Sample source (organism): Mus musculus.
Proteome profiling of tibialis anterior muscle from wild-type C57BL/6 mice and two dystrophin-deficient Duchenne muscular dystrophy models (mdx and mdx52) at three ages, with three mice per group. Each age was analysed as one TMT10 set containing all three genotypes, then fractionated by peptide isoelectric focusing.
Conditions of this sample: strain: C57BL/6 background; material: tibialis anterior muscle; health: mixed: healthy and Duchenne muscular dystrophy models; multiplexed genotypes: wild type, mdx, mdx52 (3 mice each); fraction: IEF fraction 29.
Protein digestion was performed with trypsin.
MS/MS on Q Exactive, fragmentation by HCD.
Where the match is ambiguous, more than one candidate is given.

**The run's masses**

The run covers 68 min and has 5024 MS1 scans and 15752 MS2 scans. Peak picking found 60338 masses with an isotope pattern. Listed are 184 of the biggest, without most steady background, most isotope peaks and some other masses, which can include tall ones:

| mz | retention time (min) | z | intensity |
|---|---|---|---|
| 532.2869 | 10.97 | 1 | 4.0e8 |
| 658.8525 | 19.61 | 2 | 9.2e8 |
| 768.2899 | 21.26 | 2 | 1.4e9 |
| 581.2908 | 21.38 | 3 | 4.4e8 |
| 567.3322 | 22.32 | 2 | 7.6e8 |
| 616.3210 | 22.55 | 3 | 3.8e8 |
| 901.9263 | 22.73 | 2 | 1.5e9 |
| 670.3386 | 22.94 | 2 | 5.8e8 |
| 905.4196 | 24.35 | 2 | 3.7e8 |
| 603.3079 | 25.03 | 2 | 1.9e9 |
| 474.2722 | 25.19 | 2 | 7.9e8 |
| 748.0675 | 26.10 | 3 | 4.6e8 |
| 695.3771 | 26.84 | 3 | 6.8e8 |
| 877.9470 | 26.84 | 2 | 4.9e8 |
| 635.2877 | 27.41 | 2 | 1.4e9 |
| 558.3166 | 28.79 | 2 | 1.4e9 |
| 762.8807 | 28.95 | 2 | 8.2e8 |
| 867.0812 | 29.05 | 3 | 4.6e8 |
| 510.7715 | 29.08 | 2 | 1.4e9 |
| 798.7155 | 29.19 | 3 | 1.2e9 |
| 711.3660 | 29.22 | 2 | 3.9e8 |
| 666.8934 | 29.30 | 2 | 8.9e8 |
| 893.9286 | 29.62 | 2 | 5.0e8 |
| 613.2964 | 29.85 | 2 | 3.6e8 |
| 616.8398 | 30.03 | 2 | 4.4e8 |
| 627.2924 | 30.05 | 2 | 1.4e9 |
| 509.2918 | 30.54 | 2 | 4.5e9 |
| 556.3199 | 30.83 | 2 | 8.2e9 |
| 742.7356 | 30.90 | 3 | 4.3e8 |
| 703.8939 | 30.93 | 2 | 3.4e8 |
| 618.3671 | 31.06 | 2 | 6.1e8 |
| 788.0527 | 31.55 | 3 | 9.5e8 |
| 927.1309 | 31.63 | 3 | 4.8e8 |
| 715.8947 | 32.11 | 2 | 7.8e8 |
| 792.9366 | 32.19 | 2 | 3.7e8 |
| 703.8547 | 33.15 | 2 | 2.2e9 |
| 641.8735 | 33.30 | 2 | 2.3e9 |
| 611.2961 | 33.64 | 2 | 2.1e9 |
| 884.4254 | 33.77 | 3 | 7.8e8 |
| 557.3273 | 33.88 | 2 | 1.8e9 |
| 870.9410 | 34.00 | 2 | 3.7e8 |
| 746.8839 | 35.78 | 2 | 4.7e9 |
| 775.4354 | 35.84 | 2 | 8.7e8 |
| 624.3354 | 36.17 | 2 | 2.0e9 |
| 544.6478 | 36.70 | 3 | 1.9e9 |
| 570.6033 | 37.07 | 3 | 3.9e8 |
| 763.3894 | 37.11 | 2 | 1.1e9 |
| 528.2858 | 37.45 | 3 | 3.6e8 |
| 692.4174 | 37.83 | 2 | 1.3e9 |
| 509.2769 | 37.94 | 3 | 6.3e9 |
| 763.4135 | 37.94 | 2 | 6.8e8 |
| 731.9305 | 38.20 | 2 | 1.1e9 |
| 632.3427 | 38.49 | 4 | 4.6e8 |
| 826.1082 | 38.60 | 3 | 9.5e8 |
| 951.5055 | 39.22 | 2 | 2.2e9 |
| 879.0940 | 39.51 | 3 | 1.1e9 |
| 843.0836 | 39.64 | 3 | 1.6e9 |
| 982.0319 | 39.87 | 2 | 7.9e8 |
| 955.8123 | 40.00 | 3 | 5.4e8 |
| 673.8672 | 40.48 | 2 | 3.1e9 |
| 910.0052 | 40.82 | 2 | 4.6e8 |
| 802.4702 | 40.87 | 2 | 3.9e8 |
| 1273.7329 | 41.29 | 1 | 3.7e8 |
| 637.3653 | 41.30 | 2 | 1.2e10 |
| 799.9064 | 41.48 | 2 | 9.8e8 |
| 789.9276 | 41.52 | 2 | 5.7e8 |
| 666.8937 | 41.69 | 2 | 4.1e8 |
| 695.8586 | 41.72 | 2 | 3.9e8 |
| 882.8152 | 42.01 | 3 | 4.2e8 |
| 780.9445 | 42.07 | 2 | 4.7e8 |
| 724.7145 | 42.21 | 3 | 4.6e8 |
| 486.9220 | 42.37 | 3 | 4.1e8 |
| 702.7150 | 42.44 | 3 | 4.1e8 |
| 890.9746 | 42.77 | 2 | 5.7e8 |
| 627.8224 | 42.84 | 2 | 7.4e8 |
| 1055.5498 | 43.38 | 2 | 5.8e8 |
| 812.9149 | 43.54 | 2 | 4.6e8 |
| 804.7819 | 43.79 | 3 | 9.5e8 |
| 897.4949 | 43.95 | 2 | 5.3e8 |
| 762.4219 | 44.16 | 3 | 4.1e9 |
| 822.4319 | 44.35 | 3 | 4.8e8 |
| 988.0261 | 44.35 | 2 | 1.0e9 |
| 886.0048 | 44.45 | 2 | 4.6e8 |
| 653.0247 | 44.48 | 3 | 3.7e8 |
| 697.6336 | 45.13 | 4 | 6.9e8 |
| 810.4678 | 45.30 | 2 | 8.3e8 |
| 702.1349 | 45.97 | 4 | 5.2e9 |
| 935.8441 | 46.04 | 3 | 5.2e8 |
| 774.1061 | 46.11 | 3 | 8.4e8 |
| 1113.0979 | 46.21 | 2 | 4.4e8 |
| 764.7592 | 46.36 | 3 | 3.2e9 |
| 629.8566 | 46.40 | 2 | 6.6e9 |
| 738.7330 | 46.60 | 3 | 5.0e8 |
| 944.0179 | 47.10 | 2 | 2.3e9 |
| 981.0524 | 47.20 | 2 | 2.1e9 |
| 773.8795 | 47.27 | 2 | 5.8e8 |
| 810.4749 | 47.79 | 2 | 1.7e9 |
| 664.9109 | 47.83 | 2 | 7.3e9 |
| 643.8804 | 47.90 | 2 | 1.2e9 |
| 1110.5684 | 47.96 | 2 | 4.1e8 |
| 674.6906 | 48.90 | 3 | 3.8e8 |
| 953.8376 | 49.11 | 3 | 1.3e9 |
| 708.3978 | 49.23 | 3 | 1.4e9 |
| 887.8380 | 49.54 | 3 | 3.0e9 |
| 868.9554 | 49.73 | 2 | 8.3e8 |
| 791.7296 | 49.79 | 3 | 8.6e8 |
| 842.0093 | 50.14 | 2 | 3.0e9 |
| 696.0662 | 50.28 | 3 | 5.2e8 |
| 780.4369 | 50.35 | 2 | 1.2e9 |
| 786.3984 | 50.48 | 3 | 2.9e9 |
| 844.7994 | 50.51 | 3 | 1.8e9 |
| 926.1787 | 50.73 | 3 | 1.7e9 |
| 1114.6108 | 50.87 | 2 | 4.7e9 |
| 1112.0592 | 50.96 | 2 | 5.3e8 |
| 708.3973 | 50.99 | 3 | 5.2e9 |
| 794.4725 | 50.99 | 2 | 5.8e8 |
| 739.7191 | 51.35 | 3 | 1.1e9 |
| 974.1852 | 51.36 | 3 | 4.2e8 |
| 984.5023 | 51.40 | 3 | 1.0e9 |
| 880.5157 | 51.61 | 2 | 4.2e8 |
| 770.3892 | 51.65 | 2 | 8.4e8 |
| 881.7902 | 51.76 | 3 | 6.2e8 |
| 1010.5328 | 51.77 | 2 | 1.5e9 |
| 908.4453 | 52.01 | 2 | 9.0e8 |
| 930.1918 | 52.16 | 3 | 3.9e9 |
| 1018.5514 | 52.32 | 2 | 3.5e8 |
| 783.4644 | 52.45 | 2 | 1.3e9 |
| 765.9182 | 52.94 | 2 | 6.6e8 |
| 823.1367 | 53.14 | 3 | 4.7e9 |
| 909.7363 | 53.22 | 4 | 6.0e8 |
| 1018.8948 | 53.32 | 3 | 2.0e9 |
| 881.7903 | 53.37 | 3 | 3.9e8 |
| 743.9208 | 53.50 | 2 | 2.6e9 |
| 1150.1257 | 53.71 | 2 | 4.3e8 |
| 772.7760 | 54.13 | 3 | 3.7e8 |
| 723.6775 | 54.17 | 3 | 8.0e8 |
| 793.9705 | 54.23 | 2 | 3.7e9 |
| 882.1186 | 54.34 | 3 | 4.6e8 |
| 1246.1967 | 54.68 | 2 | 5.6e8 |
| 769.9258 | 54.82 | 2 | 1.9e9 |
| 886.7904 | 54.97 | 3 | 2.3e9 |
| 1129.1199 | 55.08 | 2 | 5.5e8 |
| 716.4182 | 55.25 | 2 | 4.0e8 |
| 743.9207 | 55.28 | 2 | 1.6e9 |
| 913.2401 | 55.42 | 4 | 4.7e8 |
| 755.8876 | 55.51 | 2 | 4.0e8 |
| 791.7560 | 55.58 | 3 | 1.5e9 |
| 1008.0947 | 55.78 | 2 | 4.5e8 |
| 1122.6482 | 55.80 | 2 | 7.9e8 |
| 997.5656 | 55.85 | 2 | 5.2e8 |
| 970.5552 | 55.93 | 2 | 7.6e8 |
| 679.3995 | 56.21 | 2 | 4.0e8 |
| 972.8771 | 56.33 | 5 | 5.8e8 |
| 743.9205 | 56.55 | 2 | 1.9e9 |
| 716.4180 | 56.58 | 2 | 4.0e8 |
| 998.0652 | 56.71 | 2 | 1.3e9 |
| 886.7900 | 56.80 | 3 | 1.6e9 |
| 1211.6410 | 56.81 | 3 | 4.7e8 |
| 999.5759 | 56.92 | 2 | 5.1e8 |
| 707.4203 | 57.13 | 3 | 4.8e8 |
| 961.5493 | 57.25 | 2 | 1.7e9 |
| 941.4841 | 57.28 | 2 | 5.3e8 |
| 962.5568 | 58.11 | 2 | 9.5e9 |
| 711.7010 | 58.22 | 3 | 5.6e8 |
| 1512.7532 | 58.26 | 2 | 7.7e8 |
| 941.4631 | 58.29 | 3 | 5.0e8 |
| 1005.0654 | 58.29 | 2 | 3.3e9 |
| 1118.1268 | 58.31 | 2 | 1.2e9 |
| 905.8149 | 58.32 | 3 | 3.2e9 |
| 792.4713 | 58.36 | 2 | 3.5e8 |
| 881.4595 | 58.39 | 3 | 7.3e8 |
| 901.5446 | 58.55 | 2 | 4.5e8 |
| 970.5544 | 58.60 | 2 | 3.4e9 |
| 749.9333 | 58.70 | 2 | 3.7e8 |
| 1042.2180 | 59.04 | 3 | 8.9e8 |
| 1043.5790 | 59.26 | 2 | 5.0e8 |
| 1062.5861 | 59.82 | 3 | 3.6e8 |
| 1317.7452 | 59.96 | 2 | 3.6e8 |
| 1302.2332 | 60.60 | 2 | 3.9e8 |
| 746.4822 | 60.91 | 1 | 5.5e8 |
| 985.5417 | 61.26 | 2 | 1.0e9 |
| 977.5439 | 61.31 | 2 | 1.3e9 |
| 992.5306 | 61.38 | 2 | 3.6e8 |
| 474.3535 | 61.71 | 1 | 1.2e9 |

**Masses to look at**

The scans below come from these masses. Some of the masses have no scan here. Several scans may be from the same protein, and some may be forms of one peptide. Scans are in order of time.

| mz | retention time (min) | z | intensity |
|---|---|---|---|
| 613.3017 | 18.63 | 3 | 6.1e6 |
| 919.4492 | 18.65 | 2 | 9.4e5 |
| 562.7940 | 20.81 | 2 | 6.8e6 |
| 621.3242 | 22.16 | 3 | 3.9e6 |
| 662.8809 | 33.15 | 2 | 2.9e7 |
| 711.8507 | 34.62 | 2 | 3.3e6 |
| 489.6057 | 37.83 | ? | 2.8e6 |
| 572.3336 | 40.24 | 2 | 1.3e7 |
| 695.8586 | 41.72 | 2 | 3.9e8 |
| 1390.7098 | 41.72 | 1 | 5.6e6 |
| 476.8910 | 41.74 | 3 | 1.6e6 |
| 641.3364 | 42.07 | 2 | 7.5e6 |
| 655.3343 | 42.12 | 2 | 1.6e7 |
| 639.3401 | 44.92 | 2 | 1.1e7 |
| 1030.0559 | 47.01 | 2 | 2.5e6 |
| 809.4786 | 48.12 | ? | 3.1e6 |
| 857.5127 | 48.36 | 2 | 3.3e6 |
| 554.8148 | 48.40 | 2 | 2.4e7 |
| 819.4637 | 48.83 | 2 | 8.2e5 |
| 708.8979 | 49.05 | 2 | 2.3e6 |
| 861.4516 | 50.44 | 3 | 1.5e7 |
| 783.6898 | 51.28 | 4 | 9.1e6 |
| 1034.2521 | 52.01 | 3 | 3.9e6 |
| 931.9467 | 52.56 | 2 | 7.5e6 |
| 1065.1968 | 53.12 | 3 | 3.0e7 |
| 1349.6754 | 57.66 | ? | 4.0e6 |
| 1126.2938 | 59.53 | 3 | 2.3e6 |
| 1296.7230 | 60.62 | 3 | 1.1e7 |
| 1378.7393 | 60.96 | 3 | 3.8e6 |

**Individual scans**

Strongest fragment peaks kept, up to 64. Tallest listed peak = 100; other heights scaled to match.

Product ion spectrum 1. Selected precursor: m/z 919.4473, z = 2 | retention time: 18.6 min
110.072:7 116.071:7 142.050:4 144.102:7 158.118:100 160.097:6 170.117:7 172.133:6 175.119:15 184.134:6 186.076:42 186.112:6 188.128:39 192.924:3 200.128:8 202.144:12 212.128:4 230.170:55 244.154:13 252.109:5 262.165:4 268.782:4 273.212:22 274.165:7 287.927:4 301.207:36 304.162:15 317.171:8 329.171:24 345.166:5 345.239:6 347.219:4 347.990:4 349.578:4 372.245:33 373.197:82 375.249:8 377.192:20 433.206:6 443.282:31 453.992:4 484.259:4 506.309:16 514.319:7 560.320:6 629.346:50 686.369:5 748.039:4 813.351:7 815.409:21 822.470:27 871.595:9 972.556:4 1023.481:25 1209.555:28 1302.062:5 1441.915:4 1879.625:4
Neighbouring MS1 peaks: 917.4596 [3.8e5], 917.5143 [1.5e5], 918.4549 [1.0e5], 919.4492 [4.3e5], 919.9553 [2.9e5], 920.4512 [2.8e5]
Peptide candidates:
  [+229.1629]-AAAADGEPLHNEEER	99%
Labelled peaks:
110.072: immonium H
175.119: y1
230.170: intact tag
273.212: a1
301.207: b1
304.162: y2
372.245: b2
433.206: y3
443.282: b3
514.319: b4
629.346: b5
686.369: b6
813.351: y6
815.409: b7
1023.481: y8
1209.555: y10

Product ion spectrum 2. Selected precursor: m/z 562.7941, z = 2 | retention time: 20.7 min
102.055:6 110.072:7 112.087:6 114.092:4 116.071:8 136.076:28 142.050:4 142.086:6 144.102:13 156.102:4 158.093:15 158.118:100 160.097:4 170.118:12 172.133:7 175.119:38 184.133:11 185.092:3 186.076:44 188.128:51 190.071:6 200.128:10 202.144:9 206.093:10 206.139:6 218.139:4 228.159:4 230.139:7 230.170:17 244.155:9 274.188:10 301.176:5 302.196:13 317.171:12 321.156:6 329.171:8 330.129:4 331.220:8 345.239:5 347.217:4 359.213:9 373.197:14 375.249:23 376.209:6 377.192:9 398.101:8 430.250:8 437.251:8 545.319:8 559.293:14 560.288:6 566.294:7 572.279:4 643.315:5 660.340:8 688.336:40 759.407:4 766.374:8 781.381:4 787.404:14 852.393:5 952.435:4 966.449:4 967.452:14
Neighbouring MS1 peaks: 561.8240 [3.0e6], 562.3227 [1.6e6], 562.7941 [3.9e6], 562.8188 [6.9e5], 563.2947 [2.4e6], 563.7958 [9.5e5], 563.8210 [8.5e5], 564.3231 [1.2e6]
Peptide candidates:
  [+229.1629]-EAEEVYR	99%
Labelled peaks:
102.055: immonium E
112.087: immonium R-17
136.076: immonium Y
158.093: y1-17
175.119: y1
230.170: intact tag
321.156: y2-17
330.129: int(AEE)
331.220: a1
359.213: b1
430.250: b2
437.251: y3
559.293: b3
566.294: y4
660.340: a4
688.336: b4
759.407: a5
766.374: y6
787.404: b5

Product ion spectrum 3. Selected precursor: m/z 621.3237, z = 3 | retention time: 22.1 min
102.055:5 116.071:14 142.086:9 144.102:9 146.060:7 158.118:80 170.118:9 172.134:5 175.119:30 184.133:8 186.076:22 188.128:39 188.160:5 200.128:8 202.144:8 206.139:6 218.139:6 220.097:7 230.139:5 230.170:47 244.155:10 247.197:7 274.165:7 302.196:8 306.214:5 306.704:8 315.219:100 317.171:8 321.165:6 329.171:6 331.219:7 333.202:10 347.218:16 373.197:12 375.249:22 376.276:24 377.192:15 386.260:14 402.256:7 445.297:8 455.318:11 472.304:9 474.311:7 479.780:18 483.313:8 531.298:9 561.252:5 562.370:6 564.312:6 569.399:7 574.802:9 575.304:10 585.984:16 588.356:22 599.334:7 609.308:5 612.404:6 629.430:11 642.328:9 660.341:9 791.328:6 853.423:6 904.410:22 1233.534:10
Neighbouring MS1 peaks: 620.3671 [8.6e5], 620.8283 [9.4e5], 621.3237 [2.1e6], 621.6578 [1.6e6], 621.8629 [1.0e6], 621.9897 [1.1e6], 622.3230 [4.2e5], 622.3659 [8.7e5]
Peptide candidates:
  [+229.1629]-TAEEEDE[+14.0157]ADPK[+229.1629]R	75%
  [+229.1629]-TAEEEDEAD[+14.0157]PK[+229.1629]R	15%
Labelled peaks, taking the likeliest candidate:
102.055: immonium E
175.119: y1
230.170: intact tag
306.704: y3-17^2
315.219: y3^2
331.219: b1
402.256: b2
479.780: y6^2
531.298: b3
612.404: y3-17
629.430: y3
642.328: b4-18
660.341: b4
904.410: b6
1233.534: b9

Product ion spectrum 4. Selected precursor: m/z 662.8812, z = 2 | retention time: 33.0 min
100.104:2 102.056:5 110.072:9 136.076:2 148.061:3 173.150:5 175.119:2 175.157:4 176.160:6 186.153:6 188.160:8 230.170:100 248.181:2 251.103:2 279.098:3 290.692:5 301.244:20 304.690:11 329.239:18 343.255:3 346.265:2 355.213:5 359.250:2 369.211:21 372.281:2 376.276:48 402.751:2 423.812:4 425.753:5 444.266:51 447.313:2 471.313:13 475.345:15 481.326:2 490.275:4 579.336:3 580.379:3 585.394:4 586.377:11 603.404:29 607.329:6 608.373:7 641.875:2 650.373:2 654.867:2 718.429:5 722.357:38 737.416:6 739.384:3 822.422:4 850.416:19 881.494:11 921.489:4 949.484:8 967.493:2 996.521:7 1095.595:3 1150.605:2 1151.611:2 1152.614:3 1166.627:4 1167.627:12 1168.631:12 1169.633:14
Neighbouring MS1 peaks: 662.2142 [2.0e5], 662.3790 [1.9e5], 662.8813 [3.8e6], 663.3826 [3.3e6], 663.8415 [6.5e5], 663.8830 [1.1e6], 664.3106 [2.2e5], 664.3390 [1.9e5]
Peptide candidates:
  [+229.1629]-VDYDQVK[+229.1629]	99%
Labelled peaks:
136.076: immonium Y
230.170: intact tag
251.103: int(DY-28)
279.098: int(DY)
301.244: a1
329.239: b1
359.250: y1-17
376.276: y1
444.266: b2
475.345: y2
579.336: a3
585.394: y3-18
586.377: y3-17
603.404: y3
607.329: b3
718.429: y4
722.357: b4
822.422: a5
850.416: b5
881.494: y5
921.489: a6
949.484: b6
996.521: y6

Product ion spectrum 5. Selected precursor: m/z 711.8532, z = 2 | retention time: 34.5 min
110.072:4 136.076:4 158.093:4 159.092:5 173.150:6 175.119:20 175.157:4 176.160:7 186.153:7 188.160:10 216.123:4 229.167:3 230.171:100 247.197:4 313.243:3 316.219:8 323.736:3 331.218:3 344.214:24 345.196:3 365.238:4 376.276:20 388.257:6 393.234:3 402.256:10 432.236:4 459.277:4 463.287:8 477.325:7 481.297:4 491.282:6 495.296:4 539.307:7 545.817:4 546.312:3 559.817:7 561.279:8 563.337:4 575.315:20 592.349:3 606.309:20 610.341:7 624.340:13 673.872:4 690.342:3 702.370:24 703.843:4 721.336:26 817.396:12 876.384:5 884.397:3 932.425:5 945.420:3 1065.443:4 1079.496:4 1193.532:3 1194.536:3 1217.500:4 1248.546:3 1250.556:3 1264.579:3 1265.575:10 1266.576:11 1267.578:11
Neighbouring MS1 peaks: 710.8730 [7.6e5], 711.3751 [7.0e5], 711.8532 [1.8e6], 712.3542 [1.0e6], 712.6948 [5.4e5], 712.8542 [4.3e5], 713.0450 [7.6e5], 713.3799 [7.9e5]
Peptide candidates:
  [+229.1629]-NFDDYM[+31.9898]K[+229.1629]	90%
Labelled peaks:
136.076: immonium Y
230.171: intact tag
316.219: a1
344.214: b1
376.276: y1
463.287: a2
491.282: b2
539.307: y2
606.309: b3
702.370: y3
721.336: b4
817.396: y4
884.397: b5
932.425: y5
1079.496: y6

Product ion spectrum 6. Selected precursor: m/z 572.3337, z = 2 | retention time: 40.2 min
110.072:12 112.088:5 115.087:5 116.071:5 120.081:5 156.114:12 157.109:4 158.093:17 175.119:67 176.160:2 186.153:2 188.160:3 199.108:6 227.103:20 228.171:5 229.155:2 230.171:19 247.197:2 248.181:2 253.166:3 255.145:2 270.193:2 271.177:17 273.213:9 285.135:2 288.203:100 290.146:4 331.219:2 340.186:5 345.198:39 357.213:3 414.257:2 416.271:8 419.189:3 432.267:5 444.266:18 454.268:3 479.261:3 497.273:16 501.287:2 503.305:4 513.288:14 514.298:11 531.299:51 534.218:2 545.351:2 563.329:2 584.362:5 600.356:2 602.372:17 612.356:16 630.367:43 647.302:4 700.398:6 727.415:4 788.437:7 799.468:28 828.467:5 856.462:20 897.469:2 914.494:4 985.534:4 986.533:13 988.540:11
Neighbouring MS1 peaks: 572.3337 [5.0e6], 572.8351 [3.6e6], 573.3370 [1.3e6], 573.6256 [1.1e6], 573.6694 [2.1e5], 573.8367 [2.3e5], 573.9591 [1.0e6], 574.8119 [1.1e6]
Peptide candidates:
  [+229.1629]-DVSVPELR	99%
Labelled peaks:
112.088: immonium R-17
157.109: y1-18
158.093: y1-17
175.119: y1
199.108: int(PE-28)
227.103: int(PE)
230.171: intact tag
270.193: y2-18
271.177: y2-17
288.203: y2
340.186: int(PEL)
345.198: b1
416.271: a2
444.266: b2
497.273: y4-17
503.305: a3
513.288: b3-18
514.298: y4
531.299: b3
563.329: prec-18^2
602.372: a4
612.356: b4-18
630.367: b4
700.398: y6
727.415: b5
799.468: y7
828.467: a6
856.462: b6

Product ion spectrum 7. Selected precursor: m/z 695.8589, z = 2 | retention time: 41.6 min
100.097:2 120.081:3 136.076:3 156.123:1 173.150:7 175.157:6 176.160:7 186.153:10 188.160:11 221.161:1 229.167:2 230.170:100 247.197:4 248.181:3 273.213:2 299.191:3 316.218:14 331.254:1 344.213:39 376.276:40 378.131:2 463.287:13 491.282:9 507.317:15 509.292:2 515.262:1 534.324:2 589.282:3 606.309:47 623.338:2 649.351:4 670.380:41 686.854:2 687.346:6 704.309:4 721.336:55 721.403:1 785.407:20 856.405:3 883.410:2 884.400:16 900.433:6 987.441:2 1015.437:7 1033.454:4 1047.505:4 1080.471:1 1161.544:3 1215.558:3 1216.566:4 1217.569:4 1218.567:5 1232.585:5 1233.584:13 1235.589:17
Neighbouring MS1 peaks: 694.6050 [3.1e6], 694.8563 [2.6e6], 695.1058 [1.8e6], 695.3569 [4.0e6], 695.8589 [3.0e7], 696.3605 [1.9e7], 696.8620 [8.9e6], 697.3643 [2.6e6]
Compared with scan 5, the neutral mass is about 31.99 Da lighter. Shared peaks include scan 5's b1, b2, b3, b4, b5 and y1. Shifted by that mass: scan 5's y2 to 507.317, y3 to 670.380, y4 to 785.407, y5 to 900.433, y6 to 1047.505.
Peptide candidates:
  [+229.1629]-NFDDYMK[+229.1629]	99%
Labelled peaks:
120.081: immonium F
136.076: immonium Y
230.170: intact tag
316.218: a1
344.213: b1
376.276: y1
378.131: int(FDD)
463.287: a2
491.282: b2
507.317: y2
589.282: b3-17
606.309: b3
670.380: y3
686.854: prec-18^2
687.346: prec-17^2
704.309: b4-17
721.336: b4
785.407: y4
856.405: a5
883.410: y5-17
884.400: b5
900.433: y5
987.441: a6
1015.437: b6
1047.505: y6

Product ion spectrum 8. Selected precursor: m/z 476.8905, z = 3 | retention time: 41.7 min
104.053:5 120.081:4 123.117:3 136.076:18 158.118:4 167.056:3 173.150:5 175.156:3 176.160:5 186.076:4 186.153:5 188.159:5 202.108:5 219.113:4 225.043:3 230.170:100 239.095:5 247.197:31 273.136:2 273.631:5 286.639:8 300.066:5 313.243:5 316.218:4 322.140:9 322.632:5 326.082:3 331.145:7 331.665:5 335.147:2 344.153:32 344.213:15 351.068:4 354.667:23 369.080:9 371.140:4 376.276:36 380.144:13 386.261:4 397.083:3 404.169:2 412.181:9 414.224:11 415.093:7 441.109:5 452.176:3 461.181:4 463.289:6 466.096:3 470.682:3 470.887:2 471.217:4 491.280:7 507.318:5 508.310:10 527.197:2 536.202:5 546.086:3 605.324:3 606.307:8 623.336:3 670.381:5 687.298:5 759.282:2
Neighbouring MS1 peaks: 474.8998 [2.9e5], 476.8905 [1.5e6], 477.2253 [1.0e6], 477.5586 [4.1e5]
Relative to scan 7, the neutral mass is about 37.95 Da heavier. Shared peaks include that scan's b1, b2, b3, y1, y2 and y3. Moved by the same mass: that scan's b4 to 759.282.
Peptide candidates:
  [+229.1629]-NFDDYMK[+229.1629] plus a calcium ion in place of two protons (+37.947 Da), site not determined	90%
Labelled peaks:
104.053: immonium M
120.081: immonium F
136.076: immonium Y
230.170: intact tag
316.218: a1
344.213: b1
376.276: y1
412.181: y4^2
461.181: y5-17^2
463.289: a2
470.887: prec-18^3
471.217: prec-17^3
491.280: b2
507.318: y2
606.307: b3
670.381: y3
759.282: b4

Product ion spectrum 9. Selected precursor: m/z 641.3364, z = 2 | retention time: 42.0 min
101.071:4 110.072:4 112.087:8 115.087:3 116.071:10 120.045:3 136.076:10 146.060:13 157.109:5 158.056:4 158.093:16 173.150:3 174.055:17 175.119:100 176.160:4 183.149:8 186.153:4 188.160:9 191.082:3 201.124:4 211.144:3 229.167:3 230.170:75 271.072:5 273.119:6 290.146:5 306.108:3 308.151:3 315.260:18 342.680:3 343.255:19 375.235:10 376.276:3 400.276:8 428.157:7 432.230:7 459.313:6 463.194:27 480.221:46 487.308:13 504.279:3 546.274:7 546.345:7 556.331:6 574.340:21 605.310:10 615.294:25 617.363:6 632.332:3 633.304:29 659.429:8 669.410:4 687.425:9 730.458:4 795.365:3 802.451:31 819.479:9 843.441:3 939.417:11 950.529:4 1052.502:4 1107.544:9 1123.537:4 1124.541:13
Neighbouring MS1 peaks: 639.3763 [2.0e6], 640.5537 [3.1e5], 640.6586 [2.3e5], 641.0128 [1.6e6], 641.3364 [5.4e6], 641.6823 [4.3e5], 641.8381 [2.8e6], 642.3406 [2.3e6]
Peptide candidates:
  [+229.1629]-LGSSLDW[+3.9949]DR	90%
Labelled peaks:
112.087: immonium R-17
157.109: y1-18
158.093: y1-17
175.119: y1
201.124: int(SL)
230.170: intact tag
273.119: y2-17
290.146: y2
306.108: int(DW[+3.9949])
315.260: a1
343.255: b1
400.276: b2
459.313: a3
463.194: y3-17
480.221: y3
487.308: b3
546.345: a4
556.331: b4-18
574.340: b4
632.332: prec-18^2
659.429: a5
669.410: b5-18
687.425: b5
795.365: y6
802.451: b6
939.417: y8
1107.544: b8

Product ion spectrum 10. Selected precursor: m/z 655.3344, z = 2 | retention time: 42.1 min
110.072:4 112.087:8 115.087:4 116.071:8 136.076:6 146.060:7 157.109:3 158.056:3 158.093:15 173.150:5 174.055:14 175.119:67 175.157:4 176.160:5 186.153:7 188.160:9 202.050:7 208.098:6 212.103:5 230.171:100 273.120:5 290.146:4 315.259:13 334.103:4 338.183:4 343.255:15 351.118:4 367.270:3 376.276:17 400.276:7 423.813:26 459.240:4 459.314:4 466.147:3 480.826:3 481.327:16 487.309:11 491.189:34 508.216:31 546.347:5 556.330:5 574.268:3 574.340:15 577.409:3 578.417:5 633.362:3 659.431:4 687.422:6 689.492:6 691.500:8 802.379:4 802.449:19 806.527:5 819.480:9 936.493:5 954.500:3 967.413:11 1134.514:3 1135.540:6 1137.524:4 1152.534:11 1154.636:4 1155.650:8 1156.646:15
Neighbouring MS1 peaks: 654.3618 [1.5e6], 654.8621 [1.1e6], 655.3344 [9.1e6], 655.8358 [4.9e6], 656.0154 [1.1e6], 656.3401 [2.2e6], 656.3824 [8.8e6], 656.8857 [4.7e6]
Relative to scan 9, this peptide measures about 28.00 Da heavier. Shared peaks include scan 9's b1, b2, b3, b4, b5, b6, y1 and y2. Shifted by that mass: scan 9's b8 to 1135.540, y3 to 508.216, y8 to 967.413.
Peptide candidates:
  [+229.1629]-LGSSLDW[+31.9898]DR	90%
Labelled peaks:
112.087: immonium R-17
157.109: y1-18
158.093: y1-17
175.119: y1
230.171: intact tag
273.120: y2-17
290.146: y2
315.259: a1
334.103: int(DW[+31.9898])
343.255: b1
400.276: b2
459.314: a3
487.309: b3
491.189: y3-17
508.216: y3
546.347: a4
556.330: b4-18
574.340: b4
659.431: a5
687.422: b5
802.449: b6
967.413: y8
1135.540: b8

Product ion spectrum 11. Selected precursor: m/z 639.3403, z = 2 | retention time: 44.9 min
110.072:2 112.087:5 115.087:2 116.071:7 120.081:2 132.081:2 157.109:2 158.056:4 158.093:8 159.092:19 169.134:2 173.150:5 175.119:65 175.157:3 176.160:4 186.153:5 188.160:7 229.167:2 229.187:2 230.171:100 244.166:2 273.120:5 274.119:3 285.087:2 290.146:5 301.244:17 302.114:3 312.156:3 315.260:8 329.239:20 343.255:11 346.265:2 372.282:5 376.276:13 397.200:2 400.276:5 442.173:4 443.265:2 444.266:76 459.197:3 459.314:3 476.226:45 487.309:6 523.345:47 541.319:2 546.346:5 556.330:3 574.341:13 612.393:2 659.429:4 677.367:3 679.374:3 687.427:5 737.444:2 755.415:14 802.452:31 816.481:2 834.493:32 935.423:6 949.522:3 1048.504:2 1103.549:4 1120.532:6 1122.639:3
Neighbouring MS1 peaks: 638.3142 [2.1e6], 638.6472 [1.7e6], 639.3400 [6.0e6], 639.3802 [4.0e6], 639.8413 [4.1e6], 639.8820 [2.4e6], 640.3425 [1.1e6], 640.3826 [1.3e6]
Compared with scan 9, the neutral mass is about 3.99 Da lighter. Recurring here: that scan's b1, b2, b3, b4, b5, b6, y1 and y2. Shifted by that mass: that scan's b8 to 1103.549, y3 to 476.226, y8 to 935.423.
Peptide candidates:
  [+229.1629]-LGSSLDWDR	99%
Labelled peaks:
112.087: immonium R-17
157.109: y1-18
158.093: y1-17
159.092: immonium W
175.119: y1
230.171: intact tag
273.120: y2-17
290.146: y2
315.260: a1
343.255: b1
372.282: a2
400.276: b2
459.197: y3-17
459.314: a3
476.226: y3
487.309: b3
546.346: a4
556.330: b4-18
574.341: b4
659.429: a5
687.427: b5
802.452: b6
935.423: y8
1103.549: b8

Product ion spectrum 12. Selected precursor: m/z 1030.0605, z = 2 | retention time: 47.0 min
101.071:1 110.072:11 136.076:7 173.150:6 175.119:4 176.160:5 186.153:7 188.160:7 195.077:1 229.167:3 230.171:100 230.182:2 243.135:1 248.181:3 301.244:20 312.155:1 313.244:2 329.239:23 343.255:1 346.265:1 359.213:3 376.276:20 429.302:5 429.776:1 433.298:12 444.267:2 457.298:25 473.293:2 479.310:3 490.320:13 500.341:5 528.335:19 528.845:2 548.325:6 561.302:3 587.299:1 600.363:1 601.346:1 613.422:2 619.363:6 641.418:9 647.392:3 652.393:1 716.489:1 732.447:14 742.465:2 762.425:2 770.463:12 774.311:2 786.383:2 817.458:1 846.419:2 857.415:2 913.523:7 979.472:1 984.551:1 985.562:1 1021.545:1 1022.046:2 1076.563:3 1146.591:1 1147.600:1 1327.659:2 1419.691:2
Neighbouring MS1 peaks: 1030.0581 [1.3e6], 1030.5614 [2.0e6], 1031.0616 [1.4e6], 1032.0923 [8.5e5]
Peptide candidates:
  [+229.1629]-VQALEE[+14.0157]ANNDLENK[+229.1629]	90%
Labelled peaks:
101.071: immonium Q
230.171: intact tag
243.135: int(LE)
301.244: a1
329.239: b1
376.276: y1
429.302: a2
457.298: b2
473.293: y2-17
490.320: y2
500.341: a3
528.335: b3
601.346: y3-18
613.422: a4
619.363: y3
641.418: b4
732.447: y4
742.465: a5
770.463: b5
913.523: b6
984.551: b7
985.562: b7 iso1
1021.545: prec-17^2
1022.046: prec-17^2 iso1
1146.591: y8
1147.600: y8 iso1

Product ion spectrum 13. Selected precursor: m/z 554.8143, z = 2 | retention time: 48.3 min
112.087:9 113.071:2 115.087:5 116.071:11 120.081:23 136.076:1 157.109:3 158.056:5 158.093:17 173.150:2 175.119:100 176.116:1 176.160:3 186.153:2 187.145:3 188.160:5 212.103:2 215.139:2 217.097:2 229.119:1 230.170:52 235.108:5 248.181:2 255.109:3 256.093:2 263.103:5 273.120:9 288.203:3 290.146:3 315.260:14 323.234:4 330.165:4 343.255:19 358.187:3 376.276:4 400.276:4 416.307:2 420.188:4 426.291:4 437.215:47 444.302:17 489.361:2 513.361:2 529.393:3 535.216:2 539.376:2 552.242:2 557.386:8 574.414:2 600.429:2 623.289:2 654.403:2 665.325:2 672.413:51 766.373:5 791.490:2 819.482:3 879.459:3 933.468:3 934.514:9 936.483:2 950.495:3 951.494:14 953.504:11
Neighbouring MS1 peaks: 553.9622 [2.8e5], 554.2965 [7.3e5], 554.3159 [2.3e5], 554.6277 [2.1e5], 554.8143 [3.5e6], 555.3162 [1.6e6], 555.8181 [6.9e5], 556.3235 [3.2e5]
Peptide candidates:
  [+229.1629]-LTLDFDR	99%
Labelled peaks:
112.087: immonium R-17
120.081: immonium F
157.109: y1-18
158.093: y1-17
175.119: y1
187.145: int(TL-28)
215.139: int(TL)
229.119: int(LD)
230.170: intact tag
235.108: int(DF-28)
263.103: int(DF)
273.120: y2-17
290.146: y2
315.260: a1
330.165: int(TLD)
343.255: b1
416.307: a2
420.188: y3-17
426.291: b2-18
437.215: y3
444.302: b2
529.393: a3
535.216: y4-17
539.376: b3-18
552.242: y4
557.386: b3
654.403: b4-18
665.325: y5
672.413: b4
766.373: y6
791.490: a5
819.482: b5
934.514: b6

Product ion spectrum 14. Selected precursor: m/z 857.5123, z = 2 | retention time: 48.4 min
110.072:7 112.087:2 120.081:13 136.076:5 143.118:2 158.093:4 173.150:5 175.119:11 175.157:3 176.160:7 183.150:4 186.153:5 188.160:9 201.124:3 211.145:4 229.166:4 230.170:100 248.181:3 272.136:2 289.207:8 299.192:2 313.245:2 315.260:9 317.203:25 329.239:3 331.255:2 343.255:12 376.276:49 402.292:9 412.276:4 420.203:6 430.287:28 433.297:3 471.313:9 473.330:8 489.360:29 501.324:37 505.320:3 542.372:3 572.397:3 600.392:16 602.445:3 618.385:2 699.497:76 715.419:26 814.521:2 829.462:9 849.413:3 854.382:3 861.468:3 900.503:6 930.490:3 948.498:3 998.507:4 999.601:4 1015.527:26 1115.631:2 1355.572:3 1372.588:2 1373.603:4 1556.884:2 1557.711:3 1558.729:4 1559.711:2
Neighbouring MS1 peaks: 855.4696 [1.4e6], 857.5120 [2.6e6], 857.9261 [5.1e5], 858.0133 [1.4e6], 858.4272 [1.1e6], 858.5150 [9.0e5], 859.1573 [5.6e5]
Peptide candidates:
  [+229.1629]-SLAVDNADPILK[+229.1629]	99%
Labelled peaks:
183.150: int(PI-28)
211.145: int(PI)
230.170: intact tag
289.207: a1
317.203: b1
376.276: y1
402.292: a2
412.276: b2-18
430.287: b2
473.330: a3
489.360: y2
501.324: b3
572.397: a4
600.392: b4
602.445: y3
699.497: y4
715.419: b5
814.521: y5
829.462: b6
900.503: b7
998.507: b8-17
999.601: y7
1015.527: b8

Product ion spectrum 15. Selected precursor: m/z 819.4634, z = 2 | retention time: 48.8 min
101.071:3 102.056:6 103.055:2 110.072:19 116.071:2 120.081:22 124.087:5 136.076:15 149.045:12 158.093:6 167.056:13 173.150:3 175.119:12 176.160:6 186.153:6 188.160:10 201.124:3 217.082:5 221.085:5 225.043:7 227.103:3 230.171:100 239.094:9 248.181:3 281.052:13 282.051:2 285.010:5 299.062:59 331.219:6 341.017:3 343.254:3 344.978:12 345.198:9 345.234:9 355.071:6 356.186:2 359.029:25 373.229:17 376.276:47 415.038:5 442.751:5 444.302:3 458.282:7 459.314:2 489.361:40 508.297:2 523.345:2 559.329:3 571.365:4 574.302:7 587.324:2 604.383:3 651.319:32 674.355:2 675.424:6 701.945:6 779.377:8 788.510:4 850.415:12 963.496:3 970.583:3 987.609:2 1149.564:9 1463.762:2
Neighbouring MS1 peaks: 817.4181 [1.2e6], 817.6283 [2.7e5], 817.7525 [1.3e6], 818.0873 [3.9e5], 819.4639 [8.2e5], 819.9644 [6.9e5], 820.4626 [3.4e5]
Peptide candidates:
  [+229.1629]-E[+14.0157]YDQALADLK[+229.1629]	90%
Labelled peaks:
101.071: immonium Q
136.076: immonium Y
230.171: intact tag
345.234: a1
373.229: b1
376.276: y1
489.361: y2
508.297: a2
604.383: y3
651.319: b3
675.424: y4
779.377: b4
788.510: y5
850.415: b5
963.496: b6
970.583: y7-17
987.609: y7
1149.564: b8

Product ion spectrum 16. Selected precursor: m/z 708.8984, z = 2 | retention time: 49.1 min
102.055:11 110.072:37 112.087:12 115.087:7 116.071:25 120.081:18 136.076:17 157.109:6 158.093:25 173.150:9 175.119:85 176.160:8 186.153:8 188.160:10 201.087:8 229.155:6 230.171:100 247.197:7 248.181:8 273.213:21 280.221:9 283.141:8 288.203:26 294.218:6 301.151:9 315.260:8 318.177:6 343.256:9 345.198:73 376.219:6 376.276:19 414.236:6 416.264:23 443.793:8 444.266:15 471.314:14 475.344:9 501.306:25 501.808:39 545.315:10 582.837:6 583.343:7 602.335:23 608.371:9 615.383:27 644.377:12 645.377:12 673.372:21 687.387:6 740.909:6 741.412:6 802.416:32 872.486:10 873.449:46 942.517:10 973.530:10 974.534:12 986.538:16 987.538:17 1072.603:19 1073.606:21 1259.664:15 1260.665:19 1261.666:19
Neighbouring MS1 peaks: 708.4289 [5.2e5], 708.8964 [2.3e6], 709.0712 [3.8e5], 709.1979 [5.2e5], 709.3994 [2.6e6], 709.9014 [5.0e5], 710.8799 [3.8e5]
Peptide candidates:
  [+229.1629]-DVTGAEALLE[+14.0157]R	90%
Labelled peaks:
102.055: immonium E
112.087: immonium R-17
157.109: y1-18
158.093: y1-17
175.119: y1
201.087: int(AE)
230.171: intact tag
301.151: y2-17
318.177: y2
345.198: b1
414.236: y3-17
444.266: b2
545.315: b3
602.335: b4
615.383: y5
645.377: a5
673.372: b5
802.416: b6
872.486: y8
873.449: b7
973.530: y9
986.538: b8
987.538: b8 iso1
1072.603: y10
1073.606: y10 iso1

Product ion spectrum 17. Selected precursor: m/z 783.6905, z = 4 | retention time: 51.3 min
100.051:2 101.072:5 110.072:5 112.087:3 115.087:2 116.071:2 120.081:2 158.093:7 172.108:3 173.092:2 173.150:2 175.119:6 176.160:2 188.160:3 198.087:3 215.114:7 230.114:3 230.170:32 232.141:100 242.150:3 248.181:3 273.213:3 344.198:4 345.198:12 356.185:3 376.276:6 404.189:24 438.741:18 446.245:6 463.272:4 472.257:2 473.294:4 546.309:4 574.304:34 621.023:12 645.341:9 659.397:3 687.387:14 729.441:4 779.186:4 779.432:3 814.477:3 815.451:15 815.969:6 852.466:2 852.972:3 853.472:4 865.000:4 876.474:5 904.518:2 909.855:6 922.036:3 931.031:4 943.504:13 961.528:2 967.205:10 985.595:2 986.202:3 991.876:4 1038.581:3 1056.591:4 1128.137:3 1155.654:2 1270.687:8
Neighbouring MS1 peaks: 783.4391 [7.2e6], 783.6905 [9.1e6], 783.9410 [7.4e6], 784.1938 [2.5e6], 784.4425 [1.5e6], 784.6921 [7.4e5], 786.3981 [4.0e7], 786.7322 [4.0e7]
Peptide candidates:
  [+229.1629]-DTQLQQIVDK[+229.1629]TIINADK[+229.1629]DGDGR as its M+1 isotope	99%
Labelled peaks:
101.072: immonium Q
112.087: immonium R-17
158.093: y1-17
175.119: y1
215.114: y2-17
230.114: int(TQ)
230.170: intact tag
232.141: y2
242.150: int(QL)
345.198: b1
404.189: y4
438.741: y6^2
446.245: b2
473.294: int(DK[+229.1629])
546.309: a3
574.304: b3
621.023: y13^3
645.341: y10^2
659.397: a4
687.387: b4
779.186: prec-17^4
779.432: prec-17^4 iso1
814.477: b10^2
815.451: b5
865.000: b11^2
876.474: y6
909.855: b18^3
931.031: y13^2
943.504: b6
967.205: b20^3
1038.581: b7-18
1056.591: b7
1128.137: b16^2
1155.654: b8
1270.687: b9

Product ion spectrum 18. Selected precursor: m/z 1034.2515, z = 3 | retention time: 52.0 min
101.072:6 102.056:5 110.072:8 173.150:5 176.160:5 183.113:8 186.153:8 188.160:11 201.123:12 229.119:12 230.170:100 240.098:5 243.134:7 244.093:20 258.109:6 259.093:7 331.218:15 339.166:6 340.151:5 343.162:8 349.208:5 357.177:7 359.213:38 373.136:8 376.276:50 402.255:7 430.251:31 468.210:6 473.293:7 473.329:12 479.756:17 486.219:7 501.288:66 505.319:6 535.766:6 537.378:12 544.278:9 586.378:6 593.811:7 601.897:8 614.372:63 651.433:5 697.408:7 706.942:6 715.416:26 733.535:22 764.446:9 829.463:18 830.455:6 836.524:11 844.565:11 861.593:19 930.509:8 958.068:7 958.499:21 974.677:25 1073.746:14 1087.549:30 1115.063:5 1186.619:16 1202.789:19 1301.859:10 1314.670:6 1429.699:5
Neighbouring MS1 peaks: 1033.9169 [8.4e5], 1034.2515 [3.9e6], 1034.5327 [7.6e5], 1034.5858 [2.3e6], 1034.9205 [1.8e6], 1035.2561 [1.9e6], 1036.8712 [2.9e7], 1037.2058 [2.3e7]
Peptide candidates:
  [+229.1629]-EAALTNEEVGADLEQVEVLQK[+229.1629]K[+229.1629]	99%
Labelled peaks:
101.072: immonium Q
102.056: immonium E
201.123: int(EV-28)
229.119: int(EV)
230.170: intact tag
240.098: int(EQ-18)
243.134: int(LE)
244.093: int(NE)
258.109: int(EQ)
259.093: int(EE)
331.218: a1
339.166: int(EQV-18)
343.162: int(VGAD)
357.177: int(EQV)
359.213: b1
373.136: int(NEE)
376.276: y1
402.255: a2
430.251: b2
473.293: a3
486.219: int(DLEQ)
501.288: b3
537.378: y5^2
586.378: a4
601.897: y6^2
614.372: b4
651.433: y7^2
697.408: b5-18
706.942: y8-17^2
715.416: b5
733.535: y2
829.463: b6
836.524: y10^2
844.565: y3-17
861.593: y3
930.509: a7
958.068: y13^2
958.499: b7
974.677: y4
1073.746: y5
1087.549: b8
1186.619: b9
1202.789: y6
1301.859: y7
1314.670: b11
1429.699: b12

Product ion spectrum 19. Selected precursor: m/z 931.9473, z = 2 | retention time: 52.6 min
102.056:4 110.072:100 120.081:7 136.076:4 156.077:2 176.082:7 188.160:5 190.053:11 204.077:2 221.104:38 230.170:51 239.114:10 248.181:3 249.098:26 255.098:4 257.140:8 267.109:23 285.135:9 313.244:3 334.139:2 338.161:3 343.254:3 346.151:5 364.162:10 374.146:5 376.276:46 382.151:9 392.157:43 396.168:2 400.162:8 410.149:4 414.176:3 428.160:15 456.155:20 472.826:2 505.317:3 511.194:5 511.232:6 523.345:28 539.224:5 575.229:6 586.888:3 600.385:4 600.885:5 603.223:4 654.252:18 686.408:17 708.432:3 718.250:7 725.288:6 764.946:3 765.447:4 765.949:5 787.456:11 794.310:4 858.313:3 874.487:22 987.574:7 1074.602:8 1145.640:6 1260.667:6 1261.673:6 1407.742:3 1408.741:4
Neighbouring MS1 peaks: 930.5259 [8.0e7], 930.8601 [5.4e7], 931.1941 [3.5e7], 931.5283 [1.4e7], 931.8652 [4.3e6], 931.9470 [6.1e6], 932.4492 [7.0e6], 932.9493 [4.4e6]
Peptide candidates:
  [+42.0106]-M[+15.9949]EHFDASLSTYFK[+229.1629]	99%
Labelled peaks:
102.056: immonium E
110.072: immonium H
120.081: immonium F
136.076: immonium Y
190.053: b1
230.170: intact tag
239.114: int(EH-28)
249.098: int(EH-18)
255.098: b2-64
257.140: int(HF-28)
267.109: int(EH)
285.135: int(HF)
334.139: int(FDA)
376.276: y1
392.157: b3-64
396.168: int(EHF-18)
400.162: int(HFD)
414.176: int(EHF)
428.160: a3
456.155: b3
523.345: y2
539.224: b4-64
575.229: a4
603.223: b4
654.252: b5-64
686.408: y3
718.250: b5
725.288: b6-64
787.456: y4
858.313: b7-18
874.487: y5
987.574: y6
1074.602: y7
1145.640: y8
1260.667: y9
1261.673: y9 iso1
1407.742: y10
1408.741: y10 iso1

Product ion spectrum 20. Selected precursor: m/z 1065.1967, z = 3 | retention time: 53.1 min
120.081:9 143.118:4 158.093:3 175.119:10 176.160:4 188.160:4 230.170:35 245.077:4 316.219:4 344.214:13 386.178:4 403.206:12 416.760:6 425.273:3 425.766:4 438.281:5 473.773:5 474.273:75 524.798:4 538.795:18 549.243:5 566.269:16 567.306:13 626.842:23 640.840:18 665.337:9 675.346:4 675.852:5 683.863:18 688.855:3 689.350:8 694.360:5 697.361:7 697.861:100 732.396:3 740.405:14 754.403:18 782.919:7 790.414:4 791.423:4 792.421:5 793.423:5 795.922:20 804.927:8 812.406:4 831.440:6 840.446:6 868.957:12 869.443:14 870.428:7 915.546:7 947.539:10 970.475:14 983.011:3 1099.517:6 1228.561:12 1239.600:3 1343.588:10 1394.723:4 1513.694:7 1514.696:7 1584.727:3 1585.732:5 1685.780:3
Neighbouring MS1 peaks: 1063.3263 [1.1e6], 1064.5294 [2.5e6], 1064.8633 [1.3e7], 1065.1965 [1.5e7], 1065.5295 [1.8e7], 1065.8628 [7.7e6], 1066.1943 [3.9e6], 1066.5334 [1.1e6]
Peptide candidates:
  [+229.1629]-NMK[+229.1629]DEGFNITAGIDEETGFVYGGNR as its M+1 isotope	99%
Labelled peaks:
120.081: immonium F
158.093: y1-17
175.119: y1
230.170: intact tag
245.077: int(DE)
316.219: a1
344.214: b1
386.178: y4-17
403.206: y4
416.760: b3^2
474.273: b4^2
538.795: b5^2
549.243: y5-17
566.269: y5
567.306: b6^2
640.840: b7^2
665.337: y6
688.855: b8-18^2
689.350: b8-17^2
697.861: b8^2
754.403: b9^2
795.922: b10-18^2
804.927: b10^2
812.406: y7
831.440: b11-18^2
840.446: b11^2
868.957: b12^2
947.539: b4
970.475: y9
983.011: b14^2
1099.517: y10
1228.561: y11
1343.588: y12
1394.723: b8
1513.694: y14
1514.696: y14 iso1
1584.727: y15
1585.732: y15 iso1
1685.780: y16

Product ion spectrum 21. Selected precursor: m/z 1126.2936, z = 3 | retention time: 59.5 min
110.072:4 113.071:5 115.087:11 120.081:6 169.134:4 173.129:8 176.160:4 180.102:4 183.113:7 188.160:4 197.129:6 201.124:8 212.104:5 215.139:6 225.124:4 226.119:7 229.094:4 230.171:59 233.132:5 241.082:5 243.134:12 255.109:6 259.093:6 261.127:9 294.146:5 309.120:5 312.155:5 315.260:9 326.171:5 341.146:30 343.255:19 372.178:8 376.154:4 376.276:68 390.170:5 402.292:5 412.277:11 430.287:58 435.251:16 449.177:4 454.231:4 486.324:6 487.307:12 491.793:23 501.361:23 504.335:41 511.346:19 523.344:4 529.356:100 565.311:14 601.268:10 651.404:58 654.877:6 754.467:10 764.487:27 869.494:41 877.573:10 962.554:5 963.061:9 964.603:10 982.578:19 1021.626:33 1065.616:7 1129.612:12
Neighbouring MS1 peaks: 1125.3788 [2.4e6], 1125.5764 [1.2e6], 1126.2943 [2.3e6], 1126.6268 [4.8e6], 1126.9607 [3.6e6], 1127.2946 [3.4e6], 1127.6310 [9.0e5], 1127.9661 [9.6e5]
Peptide candidates:
  [+229.1629]-LSVPQDLM[+15.9949]IEELSLRN[+0.9840]NRGSLLFQK[+229.1629] as its M+1 isotope	50%
  [+229.1629]-LSVPQDLM[+15.9949]IEELSLRNN[+0.9840]RGSLLFQK[+229.1629] as its M+1 isotope	30%
  [+229.1629]-LSVPQDLM[+15.9949]IEELSLRNNRGSLLFQK[+229.1629] as its M+2 isotope	5%
Labelled peaks, taking the likeliest candidate:
120.081: immonium F
169.134: int(VP-28)
173.129: int(LS-28)
183.113: int(LS-18)
197.129: int(VP)
201.124: int(LS)
215.139: int(IE-28)
225.124: int(IE-18)
226.119: int(PQ)
230.171: intact tag
233.132: int(LM[+15.9949]-28)
241.082: int(EE-18)
243.134: int(IE)
259.093: int(EE)
261.127: int(LM[+15.9949])
315.260: a1
341.146: int(PQD)
343.255: b1
372.178: int(IEE)
376.154: int(DLM[+15.9949])
376.276: y1
390.170: int(M[+15.9949]IE)
402.292: a2
412.277: b2-18
430.287: b2
454.231: int(PQDL)
486.324: y2-18
487.307: y2-17
501.361: a3
504.335: y2
511.346: b3-18
529.356: b3
601.268: int(PQDLM[+15.9949])
651.404: y3
754.467: b5
764.487: y4
869.494: b6
877.573: y5
964.603: y6
982.578: b7
1021.626: y7
1065.616: b8-64
1129.612: b8

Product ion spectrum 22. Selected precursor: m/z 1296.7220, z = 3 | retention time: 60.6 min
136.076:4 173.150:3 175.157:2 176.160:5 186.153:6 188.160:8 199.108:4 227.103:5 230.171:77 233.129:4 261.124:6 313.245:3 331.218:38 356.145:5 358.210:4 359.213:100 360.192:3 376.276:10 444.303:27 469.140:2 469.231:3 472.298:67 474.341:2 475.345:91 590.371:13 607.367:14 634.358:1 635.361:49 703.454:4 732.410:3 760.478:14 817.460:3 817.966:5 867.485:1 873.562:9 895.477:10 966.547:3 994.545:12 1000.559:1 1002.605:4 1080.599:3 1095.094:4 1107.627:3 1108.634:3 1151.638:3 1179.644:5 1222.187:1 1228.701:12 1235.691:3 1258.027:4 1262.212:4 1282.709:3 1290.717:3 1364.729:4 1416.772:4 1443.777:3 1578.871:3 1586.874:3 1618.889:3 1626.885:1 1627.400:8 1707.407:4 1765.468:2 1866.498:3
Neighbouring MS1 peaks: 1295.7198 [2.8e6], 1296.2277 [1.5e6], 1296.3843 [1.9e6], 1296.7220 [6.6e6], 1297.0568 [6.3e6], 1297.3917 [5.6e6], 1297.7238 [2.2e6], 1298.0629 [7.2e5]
Peptide candidates:
  [+229.1629]-EIYPYVIQELRPTLN[+0.9840]ELGISTPEELGLDK[+229.1629]V	90%
Labelled peaks:
136.076: immonium Y
199.108: int(PT)
227.103: int(PE)
230.171: intact tag
233.129: int(YP-28)
261.124: int(YP)
331.218: a1
356.145: int(PEE)
359.213: b1
360.192: int(PYV)
444.303: a2
469.231: int(PEEL)
472.298: b2
475.345: y2
590.371: y3
607.367: a3
635.361: b3
703.454: y4
732.410: b4
760.478: y5
817.460: b11^2
817.966: b11^2 iso1
867.485: a5
873.562: y6
895.477: b5
966.547: a6
994.545: b6
1002.605: y7
1095.094: b16^2
1107.627: b7
1108.634: b7 iso1
1151.638: b17^2
1228.701: y9
1235.691: b8
1290.717: prec-18^3
1364.729: b9
1416.772: y11
1443.777: b23^2
1578.871: y26^2
1586.874: y13
1618.889: y27-17^2
1627.400: y27^2
1707.407: b28^2
1765.468: y29^2

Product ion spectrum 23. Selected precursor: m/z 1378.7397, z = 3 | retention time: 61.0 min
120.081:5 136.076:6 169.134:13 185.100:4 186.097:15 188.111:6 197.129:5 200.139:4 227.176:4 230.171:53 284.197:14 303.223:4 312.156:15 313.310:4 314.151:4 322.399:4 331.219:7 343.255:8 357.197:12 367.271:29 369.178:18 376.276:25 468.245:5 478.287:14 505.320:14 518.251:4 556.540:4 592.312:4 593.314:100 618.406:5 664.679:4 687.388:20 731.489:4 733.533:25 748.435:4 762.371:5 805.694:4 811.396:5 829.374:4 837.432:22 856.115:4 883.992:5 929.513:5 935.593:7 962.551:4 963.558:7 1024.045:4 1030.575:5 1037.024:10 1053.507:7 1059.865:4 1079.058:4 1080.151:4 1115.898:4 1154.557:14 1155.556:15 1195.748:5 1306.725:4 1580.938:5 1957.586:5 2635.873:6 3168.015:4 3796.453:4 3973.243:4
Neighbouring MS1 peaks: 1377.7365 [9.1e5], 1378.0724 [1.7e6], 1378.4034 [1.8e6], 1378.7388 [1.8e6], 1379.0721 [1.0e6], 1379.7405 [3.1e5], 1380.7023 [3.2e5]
Peptide candidates:
  [+229.1629]-TFDPFSETPVDGVIAATC[+57.0215]SVQVISGQFLSDK[+229.1629]K[+229.1629] as its M+3 isotope	90%
Labelled peaks:
120.081: immonium F
169.134: int(PV-28)
197.129: int(PV)
230.171: intact tag
284.197: int(VIA)
303.223: a1
312.156: int(PVD)
331.219: b1
367.271: y2^2
369.178: int(PVDG)
376.276: y1
468.245: int(PVDGV)
478.287: b2
593.314: b3
733.533: y2
837.432: b5
935.593: y4
1053.507: b7
1154.557: b8
1155.556: b8 iso1
1195.748: y6
1580.938: y10

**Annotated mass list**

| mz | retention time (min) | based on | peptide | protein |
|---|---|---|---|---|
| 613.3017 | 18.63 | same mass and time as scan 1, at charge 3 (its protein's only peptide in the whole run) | [+229.1629]-AAAADGEPLHNEEER | Ddrgk1 (rests on one peptide) |
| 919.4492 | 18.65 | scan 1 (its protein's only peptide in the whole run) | [+229.1629]-AAAADGEPLHNEEER | Ddrgk1 (rests on one peptide) |
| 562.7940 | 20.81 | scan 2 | [+229.1629]-EAEEVYR | Luc7l2 |
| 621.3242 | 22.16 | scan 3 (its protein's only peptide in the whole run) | [+229.1629]-TAEEEDE[+14.0157]ADPK[+229.1629]R (site uncertain) | Ptms (rests on one peptide) |
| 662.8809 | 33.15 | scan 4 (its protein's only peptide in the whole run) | [+229.1629]-VDYDQVK[+229.1629] | Mapkapk3 (rests on one peptide) |
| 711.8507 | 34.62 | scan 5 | [+229.1629]-NFDDYM[+31.9898]K[+229.1629] | Fabp4 (or a close relative) |
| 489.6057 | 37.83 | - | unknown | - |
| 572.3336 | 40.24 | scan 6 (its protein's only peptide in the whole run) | [+229.1629]-DVSVPELR | Fdxr (rests on one peptide) |
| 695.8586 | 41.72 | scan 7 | [+229.1629]-NFDDYMK[+229.1629] | Fabp4 (or a close relative) |
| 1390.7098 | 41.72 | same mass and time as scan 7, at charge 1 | [+229.1629]-NFDDYMK[+229.1629] | Fabp4 (or a close relative) |
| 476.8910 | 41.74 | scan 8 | [+229.1629]-NFDDYMK[+229.1629] + a calcium ion in place of two protons (+37.947 Da) (site open) | Fabp4 (or a close relative) |
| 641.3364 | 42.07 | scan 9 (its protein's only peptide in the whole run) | [+229.1629]-LGSSLDW[+3.9949]DR | Vars1 (rests on one peptide) |
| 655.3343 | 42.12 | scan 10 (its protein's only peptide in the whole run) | [+229.1629]-LGSSLDW[+31.9898]DR | Vars1 (rests on one peptide) |
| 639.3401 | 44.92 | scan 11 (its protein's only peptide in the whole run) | [+229.1629]-LGSSLDWDR | Vars1 (rests on one peptide) |
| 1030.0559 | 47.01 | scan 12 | [+229.1629]-VQALEE[+14.0157]ANNDLENK[+229.1629] | KRT9 of Homo sapiens (or a close relative), a contaminant |
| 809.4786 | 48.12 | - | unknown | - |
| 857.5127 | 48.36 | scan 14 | [+229.1629]-SLAVDNADPILK[+229.1629] | Agl |
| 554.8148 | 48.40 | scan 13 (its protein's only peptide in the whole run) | [+229.1629]-LTLDFDR | Cpn2 (rests on one peptide) |
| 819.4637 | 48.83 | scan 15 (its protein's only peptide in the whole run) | [+229.1629]-E[+14.0157]YDQALADLK[+229.1629] | Ppid (rests on one peptide) |
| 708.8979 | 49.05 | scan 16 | [+229.1629]-DVTGAEALLE[+14.0157]R | Sptan1 |
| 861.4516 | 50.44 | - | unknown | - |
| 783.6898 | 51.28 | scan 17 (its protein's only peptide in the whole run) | [+229.1629]-DTQLQQIVDK[+229.1629]TIINADK[+229.1629]DGDGR as its M+1 isotope | Ppp3r1 (rests on one peptide) |
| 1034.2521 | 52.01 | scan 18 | [+229.1629]-EAALTNEEVGADLEQVEVLQK[+229.1629]K[+229.1629] | Sptan1 |
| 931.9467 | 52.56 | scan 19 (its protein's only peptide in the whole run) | [+42.0106]-M[+15.9949]EHFDASLSTYFK[+229.1629] | Elovl5 (rests on one peptide) |
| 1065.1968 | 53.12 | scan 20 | [+229.1629]-NMK[+229.1629]DEGFNITAGIDEETGFVYGGNR as its M+1 isotope | Agl |
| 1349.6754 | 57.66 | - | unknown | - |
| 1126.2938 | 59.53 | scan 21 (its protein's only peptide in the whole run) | [+229.1629]-LSVPQDLM[+15.9949]IEELSLRN[+0.9840]NRGSLLFQK[+229.1629] as its M+1 isotope (uncertain) | Myoz3 (rests on one peptide) |
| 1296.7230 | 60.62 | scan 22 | [+229.1629]-EIYPYVIQELRPTLN[+0.9840]ELGISTPEELGLDK[+229.1629]V | Cox5a |
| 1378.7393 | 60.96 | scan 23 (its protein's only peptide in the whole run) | [+229.1629]-TFDPFSETPVDGVIAATC[+57.0215]SVQVISGQFLSDK[+229.1629]K[+229.1629] as its M+3 isotope | Plcb4 (rests on one peptide) |

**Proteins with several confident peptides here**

- Scans 14 and 20: 2 peptides of Glycogen debranching enzyme (Agl, F8VPN4). These scans cover residues 878-889 and 1229-1253 of its 1532 residues.
- Scans 16 and 18: 2 peptides of Spectrin alpha chain, non-erythrocytic 1 (Sptan1, P16546). These scans cover residues 1111-1132 and 1370-1380 of its 2472 residues.